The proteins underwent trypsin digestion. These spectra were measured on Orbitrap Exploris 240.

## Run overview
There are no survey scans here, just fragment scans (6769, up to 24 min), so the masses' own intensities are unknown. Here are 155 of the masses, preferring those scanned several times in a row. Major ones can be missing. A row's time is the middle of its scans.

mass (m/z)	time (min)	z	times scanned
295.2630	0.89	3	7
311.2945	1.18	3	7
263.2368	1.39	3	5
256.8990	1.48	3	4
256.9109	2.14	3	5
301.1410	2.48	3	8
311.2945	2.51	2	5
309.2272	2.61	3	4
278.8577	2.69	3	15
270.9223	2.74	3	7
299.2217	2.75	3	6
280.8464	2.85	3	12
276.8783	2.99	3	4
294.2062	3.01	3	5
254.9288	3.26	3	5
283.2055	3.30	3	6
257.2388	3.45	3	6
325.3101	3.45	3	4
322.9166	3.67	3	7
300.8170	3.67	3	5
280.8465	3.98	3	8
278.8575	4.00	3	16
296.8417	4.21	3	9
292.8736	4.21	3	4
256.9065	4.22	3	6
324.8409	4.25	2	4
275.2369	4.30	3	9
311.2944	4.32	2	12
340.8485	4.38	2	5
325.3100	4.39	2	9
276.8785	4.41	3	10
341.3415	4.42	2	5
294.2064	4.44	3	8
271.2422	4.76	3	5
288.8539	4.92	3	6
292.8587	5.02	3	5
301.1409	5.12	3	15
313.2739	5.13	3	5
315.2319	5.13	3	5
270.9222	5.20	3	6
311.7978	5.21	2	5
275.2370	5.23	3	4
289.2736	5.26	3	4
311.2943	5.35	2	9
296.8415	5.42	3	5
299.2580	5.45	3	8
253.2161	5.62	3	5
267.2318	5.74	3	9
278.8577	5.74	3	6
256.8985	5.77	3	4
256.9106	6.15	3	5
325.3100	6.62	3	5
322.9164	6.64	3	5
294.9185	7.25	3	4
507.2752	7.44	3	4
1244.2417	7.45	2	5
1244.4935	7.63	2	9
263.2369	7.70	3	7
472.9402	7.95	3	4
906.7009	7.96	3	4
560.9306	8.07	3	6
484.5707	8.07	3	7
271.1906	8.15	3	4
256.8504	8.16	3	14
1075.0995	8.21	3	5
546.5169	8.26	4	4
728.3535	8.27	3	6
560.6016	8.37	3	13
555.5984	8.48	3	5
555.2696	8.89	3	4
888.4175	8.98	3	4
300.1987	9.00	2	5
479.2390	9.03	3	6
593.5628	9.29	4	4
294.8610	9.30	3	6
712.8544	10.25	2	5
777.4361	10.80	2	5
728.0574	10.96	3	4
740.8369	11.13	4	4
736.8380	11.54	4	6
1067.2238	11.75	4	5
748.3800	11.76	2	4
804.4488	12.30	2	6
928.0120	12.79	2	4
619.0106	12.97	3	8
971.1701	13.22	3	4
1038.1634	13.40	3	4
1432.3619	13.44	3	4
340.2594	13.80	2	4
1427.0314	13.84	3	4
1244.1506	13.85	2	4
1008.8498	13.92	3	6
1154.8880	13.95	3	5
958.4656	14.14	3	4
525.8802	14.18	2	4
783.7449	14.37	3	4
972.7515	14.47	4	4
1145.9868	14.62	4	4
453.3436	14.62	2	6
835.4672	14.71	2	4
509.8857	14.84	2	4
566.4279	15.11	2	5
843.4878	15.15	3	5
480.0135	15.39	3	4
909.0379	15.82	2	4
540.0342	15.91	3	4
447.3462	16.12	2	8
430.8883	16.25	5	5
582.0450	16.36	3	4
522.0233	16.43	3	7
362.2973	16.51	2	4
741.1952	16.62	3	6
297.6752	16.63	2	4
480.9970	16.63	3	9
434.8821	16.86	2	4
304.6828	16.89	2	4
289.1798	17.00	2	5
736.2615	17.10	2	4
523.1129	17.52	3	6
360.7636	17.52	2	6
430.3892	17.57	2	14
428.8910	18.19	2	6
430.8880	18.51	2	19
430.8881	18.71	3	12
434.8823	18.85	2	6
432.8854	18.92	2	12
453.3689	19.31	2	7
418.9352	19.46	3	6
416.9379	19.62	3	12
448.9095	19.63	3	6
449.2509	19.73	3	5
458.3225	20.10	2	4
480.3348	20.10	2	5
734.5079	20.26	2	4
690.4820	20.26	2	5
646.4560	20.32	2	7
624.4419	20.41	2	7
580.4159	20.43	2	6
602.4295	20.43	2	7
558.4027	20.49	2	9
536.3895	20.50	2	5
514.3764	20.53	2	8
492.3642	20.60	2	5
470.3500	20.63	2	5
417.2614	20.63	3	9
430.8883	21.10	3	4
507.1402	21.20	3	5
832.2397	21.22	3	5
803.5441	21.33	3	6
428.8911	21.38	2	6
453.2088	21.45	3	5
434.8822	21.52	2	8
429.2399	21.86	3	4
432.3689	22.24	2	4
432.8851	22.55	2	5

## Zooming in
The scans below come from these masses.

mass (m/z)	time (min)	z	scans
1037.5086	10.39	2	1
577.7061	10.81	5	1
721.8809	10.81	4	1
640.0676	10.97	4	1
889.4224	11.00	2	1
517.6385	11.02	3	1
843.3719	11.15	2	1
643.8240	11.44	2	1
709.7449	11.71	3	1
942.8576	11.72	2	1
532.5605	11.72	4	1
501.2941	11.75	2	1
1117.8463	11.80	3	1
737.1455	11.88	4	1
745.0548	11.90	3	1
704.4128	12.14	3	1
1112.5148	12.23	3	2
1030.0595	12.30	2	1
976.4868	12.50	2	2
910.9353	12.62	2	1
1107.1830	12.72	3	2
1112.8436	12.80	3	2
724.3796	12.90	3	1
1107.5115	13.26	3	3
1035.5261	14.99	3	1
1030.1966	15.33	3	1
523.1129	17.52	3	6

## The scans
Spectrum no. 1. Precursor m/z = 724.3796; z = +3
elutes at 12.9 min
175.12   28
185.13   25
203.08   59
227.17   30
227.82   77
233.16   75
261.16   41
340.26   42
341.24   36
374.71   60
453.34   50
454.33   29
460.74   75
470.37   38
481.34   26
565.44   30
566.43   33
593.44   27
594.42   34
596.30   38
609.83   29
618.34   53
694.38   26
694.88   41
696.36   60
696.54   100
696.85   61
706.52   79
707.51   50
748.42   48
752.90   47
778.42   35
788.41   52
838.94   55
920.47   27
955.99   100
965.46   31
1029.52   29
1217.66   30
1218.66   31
Fragment annotation: y1 +R (175.12), y7 (748.42), y7 2+ (374.71), y9 +GN[Deamidated] (920.47), y9 2+ (460.74), y14 2+ (696.36), y15 2+ +L (752.90), y16 2+ +A (788.41), y17 2+ +T (838.94), y19 2+ +SF (955.99), y20 2+ +F (1029.52), b2 +IF (261.16), a2 (233.16), internal AL (185.13), y14 2+ isotope (696.85)
Sequence: IFSFTALTVVGDGN[Deamidated]GRVGFGR
Est. probability: 0.90

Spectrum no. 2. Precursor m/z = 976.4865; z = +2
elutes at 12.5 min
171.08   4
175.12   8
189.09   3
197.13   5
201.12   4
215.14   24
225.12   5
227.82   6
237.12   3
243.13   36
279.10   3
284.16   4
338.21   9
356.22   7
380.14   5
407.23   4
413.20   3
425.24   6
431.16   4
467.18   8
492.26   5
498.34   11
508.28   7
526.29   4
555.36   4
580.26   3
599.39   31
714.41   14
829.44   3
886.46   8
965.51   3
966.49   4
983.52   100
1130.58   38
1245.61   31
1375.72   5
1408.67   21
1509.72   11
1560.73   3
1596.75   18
Fragment annotation: y1 +R (175.12), y4 +PII (498.34), y5 +T (599.39), y6 +D (714.41), y7 +D (829.44), y8 +G (886.46), y9 +P (983.52), y9 2+ (492.26), y10 +F (1130.58), y11 +D (1245.61), y12 +Y (1408.67), y13 +T (1509.72), y14 +S (1596.75), b2 +EL (243.13), b3 +L (356.22), y9-H2O (965.51), y9-NH3 (966.49), b2-H2O (225.12), b3-H2O (338.21), b4-H2O (425.24), b5-H2O (526.29), a2 (215.14), internal ST-H2O (171.08), internal ST (189.09), internal LS (201.12), internal YD (279.10), internal TYD (380.14), internal STYD (467.18)
Sequence: ELLSTYDFPGDDTPIIR
Est. probability: 0.99

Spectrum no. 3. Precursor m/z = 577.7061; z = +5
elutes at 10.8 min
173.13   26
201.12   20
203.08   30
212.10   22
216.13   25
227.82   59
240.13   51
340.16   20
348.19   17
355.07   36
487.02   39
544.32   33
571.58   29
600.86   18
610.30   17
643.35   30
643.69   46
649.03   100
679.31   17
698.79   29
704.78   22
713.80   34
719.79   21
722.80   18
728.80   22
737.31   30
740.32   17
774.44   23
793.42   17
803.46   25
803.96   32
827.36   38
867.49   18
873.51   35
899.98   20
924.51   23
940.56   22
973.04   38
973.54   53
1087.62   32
Fragment annotation: y8 (940.56), y9 +F (1087.62), y9 2+ (544.32), y10 2+ +I (600.86), y13 2+ +YNK (803.46), y14 2+ +Q (867.49), y15 2+ +N (924.51), y16 2+ +P (973.04), y16 3+ (649.03), b2 +IS (201.12), a2 (173.13), internal PNQ (340.16), y13 2+ isotope (803.96), y16 2+ isotope (973.54)
Sequence: ISKEFYGDPNQYNKIFEANRPLLK
Est. probability: 0.90

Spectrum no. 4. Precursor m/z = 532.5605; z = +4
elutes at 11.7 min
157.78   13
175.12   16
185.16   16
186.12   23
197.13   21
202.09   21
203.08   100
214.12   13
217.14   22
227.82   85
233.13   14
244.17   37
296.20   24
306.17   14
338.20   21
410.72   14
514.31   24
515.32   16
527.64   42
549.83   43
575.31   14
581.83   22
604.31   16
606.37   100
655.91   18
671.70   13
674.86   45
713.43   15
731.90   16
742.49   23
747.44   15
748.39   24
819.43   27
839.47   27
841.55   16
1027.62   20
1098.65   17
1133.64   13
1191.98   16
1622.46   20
Fragment annotation: y2 +PK (244.17), y5 +TLG (515.32), y7 +KV (742.49), y8 +V (841.55), y10 +DA (1027.62), y10 2+ (514.31), y11 +A (1098.65), y11 2+ (549.83), y12 2+ +L (606.37), y13 2+ +V (655.91), b6 (604.31)
Sequence: SKM[Oxidation]IAGVNVLADAVKVTLGPK
Est. probability: 0.90

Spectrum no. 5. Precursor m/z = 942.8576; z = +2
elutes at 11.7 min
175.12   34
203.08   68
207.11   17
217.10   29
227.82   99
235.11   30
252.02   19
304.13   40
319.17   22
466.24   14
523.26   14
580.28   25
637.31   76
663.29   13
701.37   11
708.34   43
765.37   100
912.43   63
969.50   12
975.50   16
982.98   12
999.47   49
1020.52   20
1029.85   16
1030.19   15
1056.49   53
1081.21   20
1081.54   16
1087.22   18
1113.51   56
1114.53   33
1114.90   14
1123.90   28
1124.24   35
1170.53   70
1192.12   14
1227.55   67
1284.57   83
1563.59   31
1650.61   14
Fragment annotation: none
Sequence: no peptide assigned

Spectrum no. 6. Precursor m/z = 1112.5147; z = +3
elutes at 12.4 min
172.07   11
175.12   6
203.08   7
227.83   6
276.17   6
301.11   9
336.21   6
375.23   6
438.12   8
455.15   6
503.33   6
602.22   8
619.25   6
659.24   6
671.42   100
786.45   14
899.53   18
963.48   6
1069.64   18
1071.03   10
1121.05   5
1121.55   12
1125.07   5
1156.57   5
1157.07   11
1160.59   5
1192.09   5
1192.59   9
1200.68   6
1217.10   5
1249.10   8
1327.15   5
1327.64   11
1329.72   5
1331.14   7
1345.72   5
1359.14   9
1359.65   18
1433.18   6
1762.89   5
Fragment annotation: y1 +R (175.12), y2 +T (276.17), y3 +V (375.23), y4 +K (503.33), y6 +PA (671.42), y6 2+ (336.21), y7 +D (786.45), y8 +L (899.53), y10 +GI (1069.64), y11 +M (1200.68), y12 +E (1329.72), y20 2+ (1121.05), y21 2+ +A (1156.57), y22 2+ +A (1192.09), y23 2+ +N (1249.10), y25 2+ +GY (1359.14), b2 +NG (172.07), b3 +E (301.11), b6 +GNF (619.25), y25-CH4SO 2+ (1327.15), b5-NH3 (455.15), b6-NH3 (602.22), b7-NH3 (659.24), y20 2+ isotope (1121.55), y21 2+ isotope (1157.07), y22 2+ isotope (1192.59), y25-CH4SO 2+ isotope (1327.64), y25 2+ isotope (1359.65)
Sequence: NGEGNFGYNAATSQYGDM[Oxidation]LEMGILDPAKVTR
Est. probability: 0.98

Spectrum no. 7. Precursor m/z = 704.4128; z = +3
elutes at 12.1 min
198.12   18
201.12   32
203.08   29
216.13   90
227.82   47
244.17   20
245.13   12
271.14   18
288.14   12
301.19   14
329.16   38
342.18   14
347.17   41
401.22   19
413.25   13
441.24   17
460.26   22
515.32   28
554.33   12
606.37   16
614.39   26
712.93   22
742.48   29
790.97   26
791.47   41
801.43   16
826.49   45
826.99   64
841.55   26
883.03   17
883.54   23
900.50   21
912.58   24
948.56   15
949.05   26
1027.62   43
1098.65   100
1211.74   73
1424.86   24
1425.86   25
Compared with scan 4, the neutral mass is about 16.00 Da lighter. Shared peaks include that scan's y2, y5, y7, y8, y10, y11 and y12 2+.
Fragment annotation: y2 +PK (244.17), y3 +G (301.19), y5 +TL (515.32), y6 +V (614.39), y7 +K (742.48), y8 +V (841.55), y9 +A (912.58), y10 +D (1027.62), y11 +A (1098.65), y12 +L (1211.74), y12 2+ (606.37), y14 +NV (1424.86), y14 2+ (712.93), y16 2+ +GV (790.97), y17 2+ +A (826.49), y18 2+ +I (883.03), y19 2+ +M (948.56), b2 +SK (216.13), b3 +M (347.17), b4 +I (460.26), b8 (801.43), b8 2+ (401.22), b9 +V (900.50), b2-H2O (198.12), b3-H2O (329.16), internal VT (201.12), internal MI (245.13), internal GVN (271.14), internal AGVN (342.18), y16 2+ isotope (791.47), y17 2+ isotope (826.99), y18 2+ isotope (883.54), y19 2+ isotope (949.05), y14 isotope (1425.86)
Sequence: SKMIAGVNVLADAVKVTLGPK
Est. probability: 0.99

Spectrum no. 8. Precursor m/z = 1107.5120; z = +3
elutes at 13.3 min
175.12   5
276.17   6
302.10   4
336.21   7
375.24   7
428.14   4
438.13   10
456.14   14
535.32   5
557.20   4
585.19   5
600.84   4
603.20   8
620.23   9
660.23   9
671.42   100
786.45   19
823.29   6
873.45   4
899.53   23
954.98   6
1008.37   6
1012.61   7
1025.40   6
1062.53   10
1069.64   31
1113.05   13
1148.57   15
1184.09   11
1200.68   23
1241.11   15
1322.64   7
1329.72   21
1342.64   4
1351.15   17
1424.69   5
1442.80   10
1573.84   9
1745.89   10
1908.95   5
Relative to scan 6, this peptide measures about 15.01 Da lighter. The peaks in common include scan 6's y3, y6, y6 2+, y7, y8, y10, y11 and y12.
Fragment annotation: y1 +R (175.12), y2 +T (276.17), y3 +V (375.24), y6 +PAK (671.42), y6 2+ (336.21), y7 +D (786.45), y8 +L (899.53), y9 +I (1012.61), y10 +G (1069.64), y10 2+ (535.32), y11 +M (1200.68), y11 2+ (600.84), y12 +E (1329.72), y13 +L (1442.80), y14 +M (1573.84), y16 +GD (1745.89), y16 2+ (873.45), y17 +Y (1908.95), y17 2+ (954.98), y19 2+ +SQ (1062.53), y20 2+ +T (1113.05), y21 2+ +A (1148.57), y22 2+ +A (1184.09), y23 2+ +N (1241.11), y24 2+ +Y (1322.64), y25 2+ +G (1351.15), y26 2+ +F (1424.69), b3 +N[Deamidated]GE (302.10), b6 +GNF (620.23), b10 (1025.40), y25-NH3 2+ (1342.64), b5-NH3 (456.14), b6-NH3 (603.20), b7-NH3 (660.23), b8-NH3 (823.29), b10-NH3 (1008.37)
Sequence: N[Deamidated]GEGNFGYNAATSQYGDMLEMGILDPAKVTR
Est. probability: 0.90

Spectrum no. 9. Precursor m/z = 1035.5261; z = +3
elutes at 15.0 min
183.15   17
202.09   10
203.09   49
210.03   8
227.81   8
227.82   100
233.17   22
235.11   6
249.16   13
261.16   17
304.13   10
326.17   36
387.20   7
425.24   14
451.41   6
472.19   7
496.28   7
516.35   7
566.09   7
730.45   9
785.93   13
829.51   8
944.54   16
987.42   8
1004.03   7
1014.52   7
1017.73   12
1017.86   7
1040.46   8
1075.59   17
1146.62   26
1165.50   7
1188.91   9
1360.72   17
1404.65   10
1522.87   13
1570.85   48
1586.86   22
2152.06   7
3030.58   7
Fragment annotation: y4 (516.35), y6 +VD (730.45), y7 +V (829.51), y8 +D (944.54), y9 +M (1075.59), y10 +A (1146.62), y12 +DV (1360.72), y14 +PI (1570.85), y14 2+ (785.93), b2 +IF (261.16), b10 (987.42), b4-H2O (387.20), a2 (233.17), internal PID (326.17), internal PIDV (425.24), internal PIDVA (496.28)
Sequence: IFSGTGGYM[Oxidation]GLSFSIPIDVAMDVVDQLKK
Est. probability: 0.90

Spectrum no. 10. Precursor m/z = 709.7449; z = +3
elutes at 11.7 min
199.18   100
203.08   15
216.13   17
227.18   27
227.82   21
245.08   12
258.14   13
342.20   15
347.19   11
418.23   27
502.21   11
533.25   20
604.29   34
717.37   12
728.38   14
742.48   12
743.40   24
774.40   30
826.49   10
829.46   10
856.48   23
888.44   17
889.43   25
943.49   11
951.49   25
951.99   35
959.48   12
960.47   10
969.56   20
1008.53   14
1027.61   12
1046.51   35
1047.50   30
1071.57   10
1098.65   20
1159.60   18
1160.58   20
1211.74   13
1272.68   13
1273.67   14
Same neutral mass as scan 4, in a different charge state and at about the same time. Shared peaks include that scan's y7, y10 and y11.
Fragment annotation: y7 (742.48), y10 +DAV (1027.61), y11 +A (1098.65), y12 +L (1211.74), y17 2+ (826.49), b2 +SK (216.13)
Sequence: SKM[Oxidation]IAGVNVLADAVKVTLGPK
Est. probability: 0.90

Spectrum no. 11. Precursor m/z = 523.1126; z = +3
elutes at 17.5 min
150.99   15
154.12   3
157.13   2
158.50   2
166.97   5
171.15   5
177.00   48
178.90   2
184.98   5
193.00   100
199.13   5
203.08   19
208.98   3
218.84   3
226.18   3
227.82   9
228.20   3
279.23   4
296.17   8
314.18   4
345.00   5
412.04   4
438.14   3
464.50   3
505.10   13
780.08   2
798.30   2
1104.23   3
Fragment annotation: none
Sequence: unidentified

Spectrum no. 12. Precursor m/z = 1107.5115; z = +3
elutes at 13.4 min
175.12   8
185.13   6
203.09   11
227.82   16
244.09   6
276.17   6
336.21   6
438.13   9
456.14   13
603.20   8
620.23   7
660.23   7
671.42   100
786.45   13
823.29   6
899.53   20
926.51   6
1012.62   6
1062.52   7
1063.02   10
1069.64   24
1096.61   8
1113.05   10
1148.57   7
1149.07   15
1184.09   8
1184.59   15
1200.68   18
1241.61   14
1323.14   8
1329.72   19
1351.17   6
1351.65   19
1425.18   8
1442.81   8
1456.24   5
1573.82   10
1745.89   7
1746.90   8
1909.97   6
Same precursor as scan 8 and at about the same time. Recurring here: scan 8's y11, y12, y13, y16, y19 2+, y20 2+, y21 2+ and y22 2+.
Fragment annotation: y1 +R (175.12), y2 +T (276.17), y6 (671.42), y6 2+ (336.21), y7 +D (786.45), y8 +L (899.53), y9 +I (1012.62), y10 +G (1069.64), y11 +M (1200.68), y12 +E (1329.72), y13 +L (1442.81), y16 +GDM (1745.89), y19 2+ +SQY (1062.52), y20 2+ +T (1113.05), y21 2+ +A (1148.57), y22 2+ +A (1184.09), b6 (620.23), b5-NH3 (456.14), b6-NH3 (603.20), b7-NH3 (660.23), b8-NH3 (823.29), internal GEG (244.09), y19 2+ isotope (1063.02), y21 2+ isotope (1149.07), y22 2+ isotope (1184.59), y16 isotope (1746.90)
Sequence: N[Deamidated]GEGNFGYNAATSQYGDMLEMGILDPAKVTR
Est. probability: 0.50
Runners-up: NGEGN[Deamidated]FGYNAATSQYGDMLEMGILDPAKVTR (0.35)

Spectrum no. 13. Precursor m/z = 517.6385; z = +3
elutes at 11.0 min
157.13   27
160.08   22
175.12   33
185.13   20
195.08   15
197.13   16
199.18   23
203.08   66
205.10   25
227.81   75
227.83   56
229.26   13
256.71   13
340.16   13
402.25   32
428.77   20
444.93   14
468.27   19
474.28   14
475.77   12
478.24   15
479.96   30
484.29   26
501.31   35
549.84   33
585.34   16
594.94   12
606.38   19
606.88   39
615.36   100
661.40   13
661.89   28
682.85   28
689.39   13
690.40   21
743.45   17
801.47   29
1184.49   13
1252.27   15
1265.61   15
Fragment annotation: y1 +R (175.12), y3 +LN (402.25), y4 +V (501.31), y5 +N (615.36), y6 +K (743.45), y7 2+ +L (428.77), y9 2+ +IE (549.84), y10 2+ +L (606.38), b3 +NPQ (340.16), y4-NH3 (484.29), y11-H2O 2+ (661.40), y11-NH3 2+ (661.89), b2-NH3 (195.08)
Sequence: NPQLIELKNVLNR
Est. probability: 0.99

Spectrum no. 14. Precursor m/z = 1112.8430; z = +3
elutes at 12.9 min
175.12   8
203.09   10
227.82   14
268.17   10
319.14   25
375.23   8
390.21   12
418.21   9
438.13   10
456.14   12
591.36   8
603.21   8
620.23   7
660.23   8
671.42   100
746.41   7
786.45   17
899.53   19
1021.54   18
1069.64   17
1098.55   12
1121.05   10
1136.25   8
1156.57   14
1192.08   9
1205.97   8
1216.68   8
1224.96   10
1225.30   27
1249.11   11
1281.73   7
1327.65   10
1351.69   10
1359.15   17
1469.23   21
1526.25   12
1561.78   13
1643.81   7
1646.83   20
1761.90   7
Against scan 6, the neutral mass is about 0.98 Da heavier. Recurring here: that scan's y7, y8, y10, y20 2+, y21 2+, y22 2+, y23 2+ and y25 2+. Moved by the same mass: scan 6's b6 to 620.23.
Fragment annotation: y1 +R (175.12), y3 +VT (375.23), y6 +PAK (671.42), y7 +D (786.45), y8 +L (899.53), y10 +GI (1069.64), y11 +M[Oxidation] (1216.68), y16 (1761.90), y20 2+ (1121.05), y21 2+ +A (1156.57), y22 2+ +A (1192.08), y23 2+ +N (1249.11), y25 2+ +GY (1359.15), b6 (620.23), b5-NH3 (456.14), b6-NH3 (603.21), b7-NH3 (660.23), internal GNF (319.14)
Sequence: N[Deamidated]GEGNFGYNAATSQYGDMLEM[Oxidation]GILDPAKVTR
Est. probability: 0.50
Runners-up: NGEGN[Deamidated]FGYNAATSQYGDMLEM[Oxidation]GILDPAKVTR (0.15)

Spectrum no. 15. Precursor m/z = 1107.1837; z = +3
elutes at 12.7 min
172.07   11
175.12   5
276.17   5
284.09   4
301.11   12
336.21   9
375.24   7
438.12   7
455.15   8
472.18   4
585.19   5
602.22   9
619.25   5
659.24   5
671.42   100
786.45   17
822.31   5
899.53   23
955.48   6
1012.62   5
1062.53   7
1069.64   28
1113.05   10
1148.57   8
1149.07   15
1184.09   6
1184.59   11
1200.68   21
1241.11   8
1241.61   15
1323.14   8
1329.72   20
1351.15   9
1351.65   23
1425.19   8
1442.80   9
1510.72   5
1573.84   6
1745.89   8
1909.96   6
Relative to scan 8, the neutral mass is about 0.98 Da lighter. Shared peaks include scan 8's y14, y16, y19 2+, y20 2+, y21 2+, y22 2+, y23 2+ and y25 2+. Shifted by that mass: that scan's b3 to 301.11, b6 to 619.25.
Fragment annotation: y1 +R (175.12), y2 +T (276.17), y3 +V (375.24), y6 +PAK (671.42), y6 2+ (336.21), y7 +D (786.45), y8 +L (899.53), y9 +I (1012.62), y10 +G (1069.64), y11 +M (1200.68), y12 +E (1329.72), y13 +L (1442.80), y14 +M (1573.84), y16 +GD (1745.89), y19 2+ +SQY (1062.53), y20 2+ +T (1113.05), y21 2+ +A (1148.57), y22 2+ +A (1184.09), y23 2+ +N (1241.11), y25 2+ +GY (1351.15), b2 +NG (172.07), b3 +E (301.11), b5 +GN (472.18), b6 +F (619.25), b3-NH3 (284.09), b5-NH3 (455.15), b6-NH3 (602.22), b7-NH3 (659.24), b8-NH3 (822.31), y21 2+ isotope (1149.07), y22 2+ isotope (1184.59), y23 2+ isotope (1241.61), y25 2+ isotope (1351.65)
Sequence: NGEGNFGYNAATSQYGDMLEMGILDPAKVTR
Est. probability: 0.99

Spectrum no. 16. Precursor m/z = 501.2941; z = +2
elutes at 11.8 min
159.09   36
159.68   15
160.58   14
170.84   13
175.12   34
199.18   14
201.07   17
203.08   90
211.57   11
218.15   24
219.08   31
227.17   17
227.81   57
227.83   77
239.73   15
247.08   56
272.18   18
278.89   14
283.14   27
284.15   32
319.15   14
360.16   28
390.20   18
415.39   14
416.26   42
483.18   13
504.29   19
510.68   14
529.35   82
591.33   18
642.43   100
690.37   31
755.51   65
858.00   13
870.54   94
Fragment annotation: y1 +R (175.12), y3 +LQ (416.26), y4 +L (529.35), y5 +I (642.43), y6 +I (755.51), y7 +D (870.54), b2 +MD (247.08), b3 +I (360.16), a2 (219.08), internal II-CO (199.18), internal II (227.17)
Sequence: MDIILLQR
Est. probability: 0.99

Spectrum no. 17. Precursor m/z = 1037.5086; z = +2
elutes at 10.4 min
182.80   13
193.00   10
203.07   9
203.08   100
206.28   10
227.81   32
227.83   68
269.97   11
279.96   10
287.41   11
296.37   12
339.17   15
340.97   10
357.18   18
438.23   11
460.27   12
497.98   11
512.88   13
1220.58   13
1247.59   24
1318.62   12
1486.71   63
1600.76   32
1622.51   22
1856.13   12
Fragment annotation: y10 (1247.59), y11 +A (1318.62), y13 +PA (1486.71), y14 +N (1600.76), b4-H2O (357.18)
Sequence: SVTSVNPAATSTNEYYLTR
Est. probability: 0.60

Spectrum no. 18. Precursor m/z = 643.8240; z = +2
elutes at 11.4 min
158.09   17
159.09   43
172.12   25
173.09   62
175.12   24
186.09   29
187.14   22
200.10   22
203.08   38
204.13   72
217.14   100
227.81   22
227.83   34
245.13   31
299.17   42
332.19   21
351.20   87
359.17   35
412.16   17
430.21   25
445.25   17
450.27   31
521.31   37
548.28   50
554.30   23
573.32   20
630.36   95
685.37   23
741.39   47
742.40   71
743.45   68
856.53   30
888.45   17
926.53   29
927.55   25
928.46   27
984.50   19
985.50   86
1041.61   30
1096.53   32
Fragment annotation: y4 (554.30)
Sequence: LGYGNDLPFYK
Est. probability: 0.60

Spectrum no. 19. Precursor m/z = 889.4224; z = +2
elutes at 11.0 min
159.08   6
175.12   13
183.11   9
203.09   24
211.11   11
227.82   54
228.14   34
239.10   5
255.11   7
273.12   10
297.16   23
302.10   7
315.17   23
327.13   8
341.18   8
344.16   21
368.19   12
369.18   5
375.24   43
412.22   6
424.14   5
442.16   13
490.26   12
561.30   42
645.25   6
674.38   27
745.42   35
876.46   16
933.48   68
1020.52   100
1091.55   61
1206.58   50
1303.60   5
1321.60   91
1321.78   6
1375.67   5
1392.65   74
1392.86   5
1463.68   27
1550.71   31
Fragment annotation: y1 +R (175.12), y3 +SL (375.24), y4 +D (490.26), y5 +A (561.30), y6 +I (674.38), y7 +A (745.42), y8 +M (876.46), y9 +G (933.48), y10 +S (1020.52), y11 +A (1091.55), y12 +D (1206.58), y13 +D (1321.60), y14 +A (1392.65), y15 +A (1463.68), y16 +S (1550.71), b2 +IN (228.14), b3 +S (315.17), y13-H2O (1303.60), b2-NH3 (211.11), b3-H2O (297.16), b4-H2O (368.19), b4-NH3 (369.18), internal SA (159.08), internal MA (203.09), internal NSA-H2O (255.11), internal NSA (273.12), internal ADD (302.10), internal NSAA (344.16)
Sequence: INSAADDASGMAIADSLR
Est. probability: 0.99

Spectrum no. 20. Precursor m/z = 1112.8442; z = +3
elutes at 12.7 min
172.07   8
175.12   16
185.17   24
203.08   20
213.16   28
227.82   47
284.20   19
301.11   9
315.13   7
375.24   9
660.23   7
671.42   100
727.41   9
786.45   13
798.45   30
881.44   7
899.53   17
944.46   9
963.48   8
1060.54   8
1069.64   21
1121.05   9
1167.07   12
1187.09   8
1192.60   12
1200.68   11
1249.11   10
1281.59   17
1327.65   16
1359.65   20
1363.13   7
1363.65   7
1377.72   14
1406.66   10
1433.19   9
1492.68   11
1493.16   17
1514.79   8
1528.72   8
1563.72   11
Fragment annotation: y1 +R (175.12), y3 +VT (375.24), y6 +PAK (671.42), y7 +D (786.45), y8 +L (899.53), y10 +GI (1069.64), y11 +M (1200.68), y16 2+ (881.44), y20 2+ (1121.05), y23 2+ +NAA (1249.11), b2 +NG (172.07), b3 +E (301.11), b7-NH3 (660.23), internal GIL (284.20)
Sequence: NGEGN[Deamidated]FGYNAATSQYGDM[Oxidation]LEMGILDPAKVTR
Est. probability: 0.25
Runners-up: NGEGNFGYN[Deamidated]AATSQYGDM[Oxidation]LEMGILDPAKVTR (0.20)

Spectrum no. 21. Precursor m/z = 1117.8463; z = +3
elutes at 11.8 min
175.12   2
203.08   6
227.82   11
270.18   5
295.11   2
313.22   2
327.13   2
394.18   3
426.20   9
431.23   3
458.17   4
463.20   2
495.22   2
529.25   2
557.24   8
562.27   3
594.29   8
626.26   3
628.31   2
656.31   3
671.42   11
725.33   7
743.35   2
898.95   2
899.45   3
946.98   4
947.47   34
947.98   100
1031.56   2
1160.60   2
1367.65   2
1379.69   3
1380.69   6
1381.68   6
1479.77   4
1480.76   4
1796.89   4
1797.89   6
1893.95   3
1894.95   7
Fragment annotation: y1 +R (175.12), y6 (671.42)
Sequence: NGEGNFGYNAATSQYGDM[Oxidation]LEM[Oxidation]GILDPAKVTR
Est. probability: 0.60

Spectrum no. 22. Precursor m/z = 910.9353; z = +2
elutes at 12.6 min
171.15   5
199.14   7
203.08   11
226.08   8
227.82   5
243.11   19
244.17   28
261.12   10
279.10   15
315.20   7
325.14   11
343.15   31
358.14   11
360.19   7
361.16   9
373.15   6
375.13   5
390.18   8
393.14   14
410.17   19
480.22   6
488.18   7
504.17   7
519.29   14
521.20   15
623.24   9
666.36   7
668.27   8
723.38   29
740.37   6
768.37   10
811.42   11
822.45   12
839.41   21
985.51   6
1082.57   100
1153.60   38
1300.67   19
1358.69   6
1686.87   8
Fragment annotation: y2 +PK (244.17), y3 +A (315.20), y5 +GF (519.29), y6 +F (666.36), y7 +G (723.38), y8 +V (822.45), y9 +Y (985.51), y10 +P (1082.57), y11 +A (1153.60), y12 +F (1300.67), b2 +YD (279.10), b3 +N (393.14), b4 +Q (521.20), b5 +F (668.27), b3-H2O (375.13), b4-NH3 (504.17), internal NQ (243.11), internal PY (261.12), internal DNQ (358.14), internal PYV (360.19), internal NQF (390.18)
Sequence: YDNQFAPYVGFGFAPK
Est. probability: 0.99

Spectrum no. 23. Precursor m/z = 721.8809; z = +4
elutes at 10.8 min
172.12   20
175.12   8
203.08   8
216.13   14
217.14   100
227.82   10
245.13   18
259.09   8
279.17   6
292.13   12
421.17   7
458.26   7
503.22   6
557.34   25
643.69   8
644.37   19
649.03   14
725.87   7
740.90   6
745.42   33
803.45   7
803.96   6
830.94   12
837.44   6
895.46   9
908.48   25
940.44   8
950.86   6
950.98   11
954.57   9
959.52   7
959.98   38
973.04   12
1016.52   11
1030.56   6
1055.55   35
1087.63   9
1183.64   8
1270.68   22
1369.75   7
Same neutral mass as scan 3, at another charge and at about the same time. Shared peaks include scan 3's y9, y13 2+, y16 2+ and y16 3+.
Fragment annotation: y9 (1087.63), y13 2+ (803.45), y16 2+ +PNQ (973.04), y16 3+ (649.03), y17 2+ +D (1030.56), y22 3+ (895.46), b4 (458.26), b8 (940.44)
Sequence: ISKEFYGDPNQYNKIFEANRPLLK
Est. probability: 0.90

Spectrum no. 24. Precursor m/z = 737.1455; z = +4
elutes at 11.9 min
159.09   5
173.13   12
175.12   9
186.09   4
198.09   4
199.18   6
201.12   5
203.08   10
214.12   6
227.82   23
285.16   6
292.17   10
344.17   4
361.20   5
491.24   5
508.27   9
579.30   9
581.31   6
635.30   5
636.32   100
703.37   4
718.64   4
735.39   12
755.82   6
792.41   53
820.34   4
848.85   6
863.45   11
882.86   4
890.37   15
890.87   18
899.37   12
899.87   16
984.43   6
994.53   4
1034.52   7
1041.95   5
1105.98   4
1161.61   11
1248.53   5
Fragment annotation: y9 (994.53), b2 +SI (201.12), a2 (173.13)
Sequence: SILKADGQQSSAYLTFLKGYTGQIVEK
Est. probability: 0.60
Likely also present: YKLDDMSYHNNEEGTLGNAGVGAFWR, 4+, precursor 736.84. Ions: y1 (175.12), b2 (292.17), y2 (361.20), y3 (508.27), y4 (579.30), b5 (635.30), y5 (636.32), y6 (735.39), y7 (792.41), y8 (863.45), y10 (1034.52)

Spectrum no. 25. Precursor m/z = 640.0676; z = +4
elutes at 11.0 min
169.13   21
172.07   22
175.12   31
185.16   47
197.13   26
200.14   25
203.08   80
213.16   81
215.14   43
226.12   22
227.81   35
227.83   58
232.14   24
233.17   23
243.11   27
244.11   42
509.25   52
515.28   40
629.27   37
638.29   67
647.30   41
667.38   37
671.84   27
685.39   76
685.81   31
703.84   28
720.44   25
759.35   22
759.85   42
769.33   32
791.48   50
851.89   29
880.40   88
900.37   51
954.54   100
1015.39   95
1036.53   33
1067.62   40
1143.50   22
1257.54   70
Fragment annotation: y1 +R (175.12), y2 +G (232.14), y4 +NY (509.25), y5 +E (638.29), y6 +M (769.33), y7 +M (900.37), y8 +D (1015.39), y9 +K (1143.50), y10 +N (1257.54), y10 2+ (629.27), y11 2+ +I (685.81), y12 2+ +F (759.35), y15 2+ +GGA (851.89), y16 2+ +G (880.40), b7 (685.39), b7-H2O (667.38), internal GGG (172.07), internal GGGA (243.11)
Sequence: GIKIEGSIGGGAFINKDMMENYGR
Est. probability: 0.99

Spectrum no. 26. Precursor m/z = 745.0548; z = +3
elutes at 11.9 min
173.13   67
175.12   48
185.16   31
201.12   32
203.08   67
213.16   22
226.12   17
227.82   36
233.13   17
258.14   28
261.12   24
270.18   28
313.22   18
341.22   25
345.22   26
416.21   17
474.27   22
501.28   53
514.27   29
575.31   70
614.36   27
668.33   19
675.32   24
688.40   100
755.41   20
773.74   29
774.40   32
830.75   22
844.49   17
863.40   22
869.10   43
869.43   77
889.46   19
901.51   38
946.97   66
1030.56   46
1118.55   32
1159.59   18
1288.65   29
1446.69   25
Fragment annotation: y1 +R (175.12), y3 +AV (345.22), y4 +E (474.27), y5 +T (575.31), y6 +L (688.40), y8 +GV (844.49), y9 +G (901.51), y10 +E (1030.56), y11 +E (1159.59), y18 2+ (946.97), b2 +LV (213.16), b3 +G (270.18), b4 +A (341.22), b8 (755.41), b15 (1446.69), a2 (185.16), a4 (313.22), internal GAP (226.12), internal PPGYV (514.27)
Sequence: LVGAPPGYVGYEEGGVLTEAVR
Est. probability: 0.99

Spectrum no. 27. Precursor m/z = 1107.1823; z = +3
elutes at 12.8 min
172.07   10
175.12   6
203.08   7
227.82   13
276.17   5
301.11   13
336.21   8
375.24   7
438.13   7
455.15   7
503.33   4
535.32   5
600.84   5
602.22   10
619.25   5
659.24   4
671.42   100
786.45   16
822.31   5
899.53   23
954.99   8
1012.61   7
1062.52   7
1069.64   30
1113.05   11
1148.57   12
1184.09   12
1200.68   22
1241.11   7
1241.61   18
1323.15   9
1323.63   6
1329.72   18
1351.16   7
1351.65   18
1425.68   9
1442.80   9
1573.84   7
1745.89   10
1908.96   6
Same precursor as scan 15 and at about the same time. Shared peaks include scan 15's y14, y16, y19 2+, y20 2+, y21 2+, y22 2+, y23 2+ and y25 2+.
Fragment annotation: y1 +R (175.12), y2 +T (276.17), y3 +V (375.24), y4 +K (503.33), y6 +PA (671.42), y6 2+ (336.21), y7 +D (786.45), y8 +L (899.53), y9 +I (1012.61), y10 +G (1069.64), y10 2+ (535.32), y11 +M (1200.68), y11 2+ (600.84), y12 +E (1329.72), y13 +L (1442.80), y14 +M (1573.84), y16 +GD (1745.89), y17 +Y (1908.96), y17 2+ (954.99), y19 2+ +SQ (1062.52), y20 2+ +T (1113.05), y21 2+ +A (1148.57), y22 2+ +A (1184.09), y23 2+ +N (1241.11), y25 2+ +GY (1351.16), b2 +NG (172.07), b3 +E (301.11), b6 +GNF (619.25), b5-NH3 (455.15), b6-NH3 (602.22), b7-NH3 (659.24), b8-NH3 (822.31), y23 2+ isotope (1241.61), y25 2+ isotope (1351.65)
Sequence: NGEGNFGYNAATSQYGDMLEMGILDPAKVTR
Est. probability: 0.99

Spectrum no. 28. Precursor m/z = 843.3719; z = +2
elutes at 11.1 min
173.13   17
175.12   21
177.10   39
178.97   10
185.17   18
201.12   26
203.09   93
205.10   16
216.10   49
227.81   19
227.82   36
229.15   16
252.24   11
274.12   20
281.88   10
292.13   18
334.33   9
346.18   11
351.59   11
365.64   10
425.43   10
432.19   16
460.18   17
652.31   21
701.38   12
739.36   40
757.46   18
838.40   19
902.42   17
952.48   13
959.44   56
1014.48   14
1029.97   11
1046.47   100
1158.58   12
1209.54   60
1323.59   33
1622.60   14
Fragment annotation: y1 +R (175.12), y6 (739.36), y7 +Y (902.42), y8 +G (959.44), y9 +S (1046.47), y10 +Y (1209.54), y11 +N (1323.59), b2 +GF (205.10), b3 +S (292.13), b3-H2O (274.12), b5-NH3 (460.18), a2 (177.10)
Sequence: GFSANYSGYGFTQMR
Est. probability: 0.99

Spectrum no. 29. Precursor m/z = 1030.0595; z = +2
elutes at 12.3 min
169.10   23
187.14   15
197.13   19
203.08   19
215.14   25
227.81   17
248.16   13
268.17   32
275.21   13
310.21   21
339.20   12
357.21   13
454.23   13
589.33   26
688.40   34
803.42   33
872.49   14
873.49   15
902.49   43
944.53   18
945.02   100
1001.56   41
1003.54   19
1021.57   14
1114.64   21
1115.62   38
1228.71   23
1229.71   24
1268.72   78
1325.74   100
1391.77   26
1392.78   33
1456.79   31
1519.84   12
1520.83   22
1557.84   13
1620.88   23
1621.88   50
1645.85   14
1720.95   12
Fragment annotation: y2 +TK (248.16), y5 +QNV (589.33), y6 +V (688.40), y7 +D (803.42), y8 +V (902.49), y9 +V (1001.56), y10 +L (1114.64), y12 +PG (1268.72), y13 +G (1325.74), y14 +M (1456.79), y15 +T (1557.84), b2 +IT (215.14), b2-H2O (197.13), b3-H2O (310.21), a2 (187.14), internal PGL (268.17)
Sequence: ITLSSTMGPGLVVDVQNVTK
Est. probability: 0.99

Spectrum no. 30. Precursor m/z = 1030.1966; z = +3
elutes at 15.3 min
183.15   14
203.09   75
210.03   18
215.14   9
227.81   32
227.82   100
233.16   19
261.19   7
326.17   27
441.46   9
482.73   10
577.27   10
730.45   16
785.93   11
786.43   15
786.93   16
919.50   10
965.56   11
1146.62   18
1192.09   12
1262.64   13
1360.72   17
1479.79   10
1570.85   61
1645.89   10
Compared with scan 9, this peptide measures about 15.99 Da lighter. The peaks in common include scan 9's y6, y10, y12, y14 and y14 2+.
Fragment annotation: y6 (730.45), y10 (1146.62), y12 +DV (1360.72), y14 +PI (1570.85), y14 2+ (785.93), a2 (233.16), internal PID (326.17)
Sequence: IFSGTGGYMGLSFSIPIDVAMDVVDQLKK
Est. probability: 0.60

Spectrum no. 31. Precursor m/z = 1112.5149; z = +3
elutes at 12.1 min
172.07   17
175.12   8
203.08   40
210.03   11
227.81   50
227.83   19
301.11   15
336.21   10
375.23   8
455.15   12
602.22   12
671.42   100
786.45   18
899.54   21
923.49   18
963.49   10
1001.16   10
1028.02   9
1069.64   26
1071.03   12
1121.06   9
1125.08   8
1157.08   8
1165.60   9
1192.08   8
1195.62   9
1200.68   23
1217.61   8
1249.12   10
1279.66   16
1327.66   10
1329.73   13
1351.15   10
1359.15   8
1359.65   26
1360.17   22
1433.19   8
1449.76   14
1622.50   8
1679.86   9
The same precursor as scan 6 and at about the same time. The peaks in common include scan 6's y8, y10, y11, y12, y20 2+, y22 2+, y23 2+ and y25 2+.
Fragment annotation: y1 +R (175.12), y3 +VT (375.23), y6 +PAK (671.42), y6 2+ (336.21), y7 +D (786.45), y8 +L (899.54), y10 +GI (1069.64), y11 +M (1200.68), y12 +E (1329.73), y20 2+ (1121.06), y22 2+ +AA (1192.08), y23 2+ +N (1249.12), y25 2+ +GY (1359.15), b2 +NG (172.07), b3 +E (301.11), b5-NH3 (455.15), b6-NH3 (602.22), y25 2+ isotope (1359.65)
Sequence: NGEGNFGYNAATSQYGDM[Oxidation]LEMGILDPAKVTR
Est. probability: 0.90

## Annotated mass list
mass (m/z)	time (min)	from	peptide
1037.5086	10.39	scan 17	SVTSVNPAATSTNEYYLTR (uncertain)
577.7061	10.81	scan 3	ISKEFYGDPNQYNKIFEANRPLLK
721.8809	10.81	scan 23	ISKEFYGDPNQYNKIFEANRPLLK
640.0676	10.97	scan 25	GIKIEGSIGGGAFINKDMMENYGR
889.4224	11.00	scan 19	INSAADDASGMAIADSLR
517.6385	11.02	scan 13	NPQLIELKNVLNR
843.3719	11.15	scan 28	GFSANYSGYGFTQMR
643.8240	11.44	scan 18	LGYGNDLPFYK (uncertain)
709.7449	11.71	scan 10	SKM[Oxidation]IAGVNVLADAVKVTLGPK
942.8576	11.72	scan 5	no label
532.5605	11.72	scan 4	SKM[Oxidation]IAGVNVLADAVKVTLGPK
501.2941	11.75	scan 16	MDIILLQR
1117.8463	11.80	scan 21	NGEGNFGYNAATSQYGDM[Oxidation]LEM[Oxidation]GILDPAKVTR (uncertain)
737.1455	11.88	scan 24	SILKADGQQSSAYLTFLKGYTGQIVEK (uncertain)
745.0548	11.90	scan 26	LVGAPPGYVGYEEGGVLTEAVR
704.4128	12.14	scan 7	SKMIAGVNVLADAVKVTLGPK
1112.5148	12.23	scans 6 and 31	NGEGNFGYNAATSQYGDM[Oxidation]LEMGILDPAKVTR
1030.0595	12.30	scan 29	ITLSSTMGPGLVVDVQNVTK
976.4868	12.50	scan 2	ELLSTYDFPGDDTPIIR
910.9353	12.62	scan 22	YDNQFAPYVGFGFAPK
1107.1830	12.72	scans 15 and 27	NGEGNFGYNAATSQYGDMLEMGILDPAKVTR
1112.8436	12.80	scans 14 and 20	N[Deamidated]GEGNFGYNAATSQYGDMLEM[Oxidation]GILDPAKVTR (uncertain)
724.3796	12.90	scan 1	IFSFTALTVVGDGN[Deamidated]GRVGFGR
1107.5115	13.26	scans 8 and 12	N[Deamidated]GEGNFGYNAATSQYGDMLEMGILDPAKVTR
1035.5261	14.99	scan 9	IFSGTGGYM[Oxidation]GLSFSIPIDVAMDVVDQLKK
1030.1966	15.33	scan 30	IFSGTGGYMGLSFSIPIDVAMDVVDQLKK (uncertain)
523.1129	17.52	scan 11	no label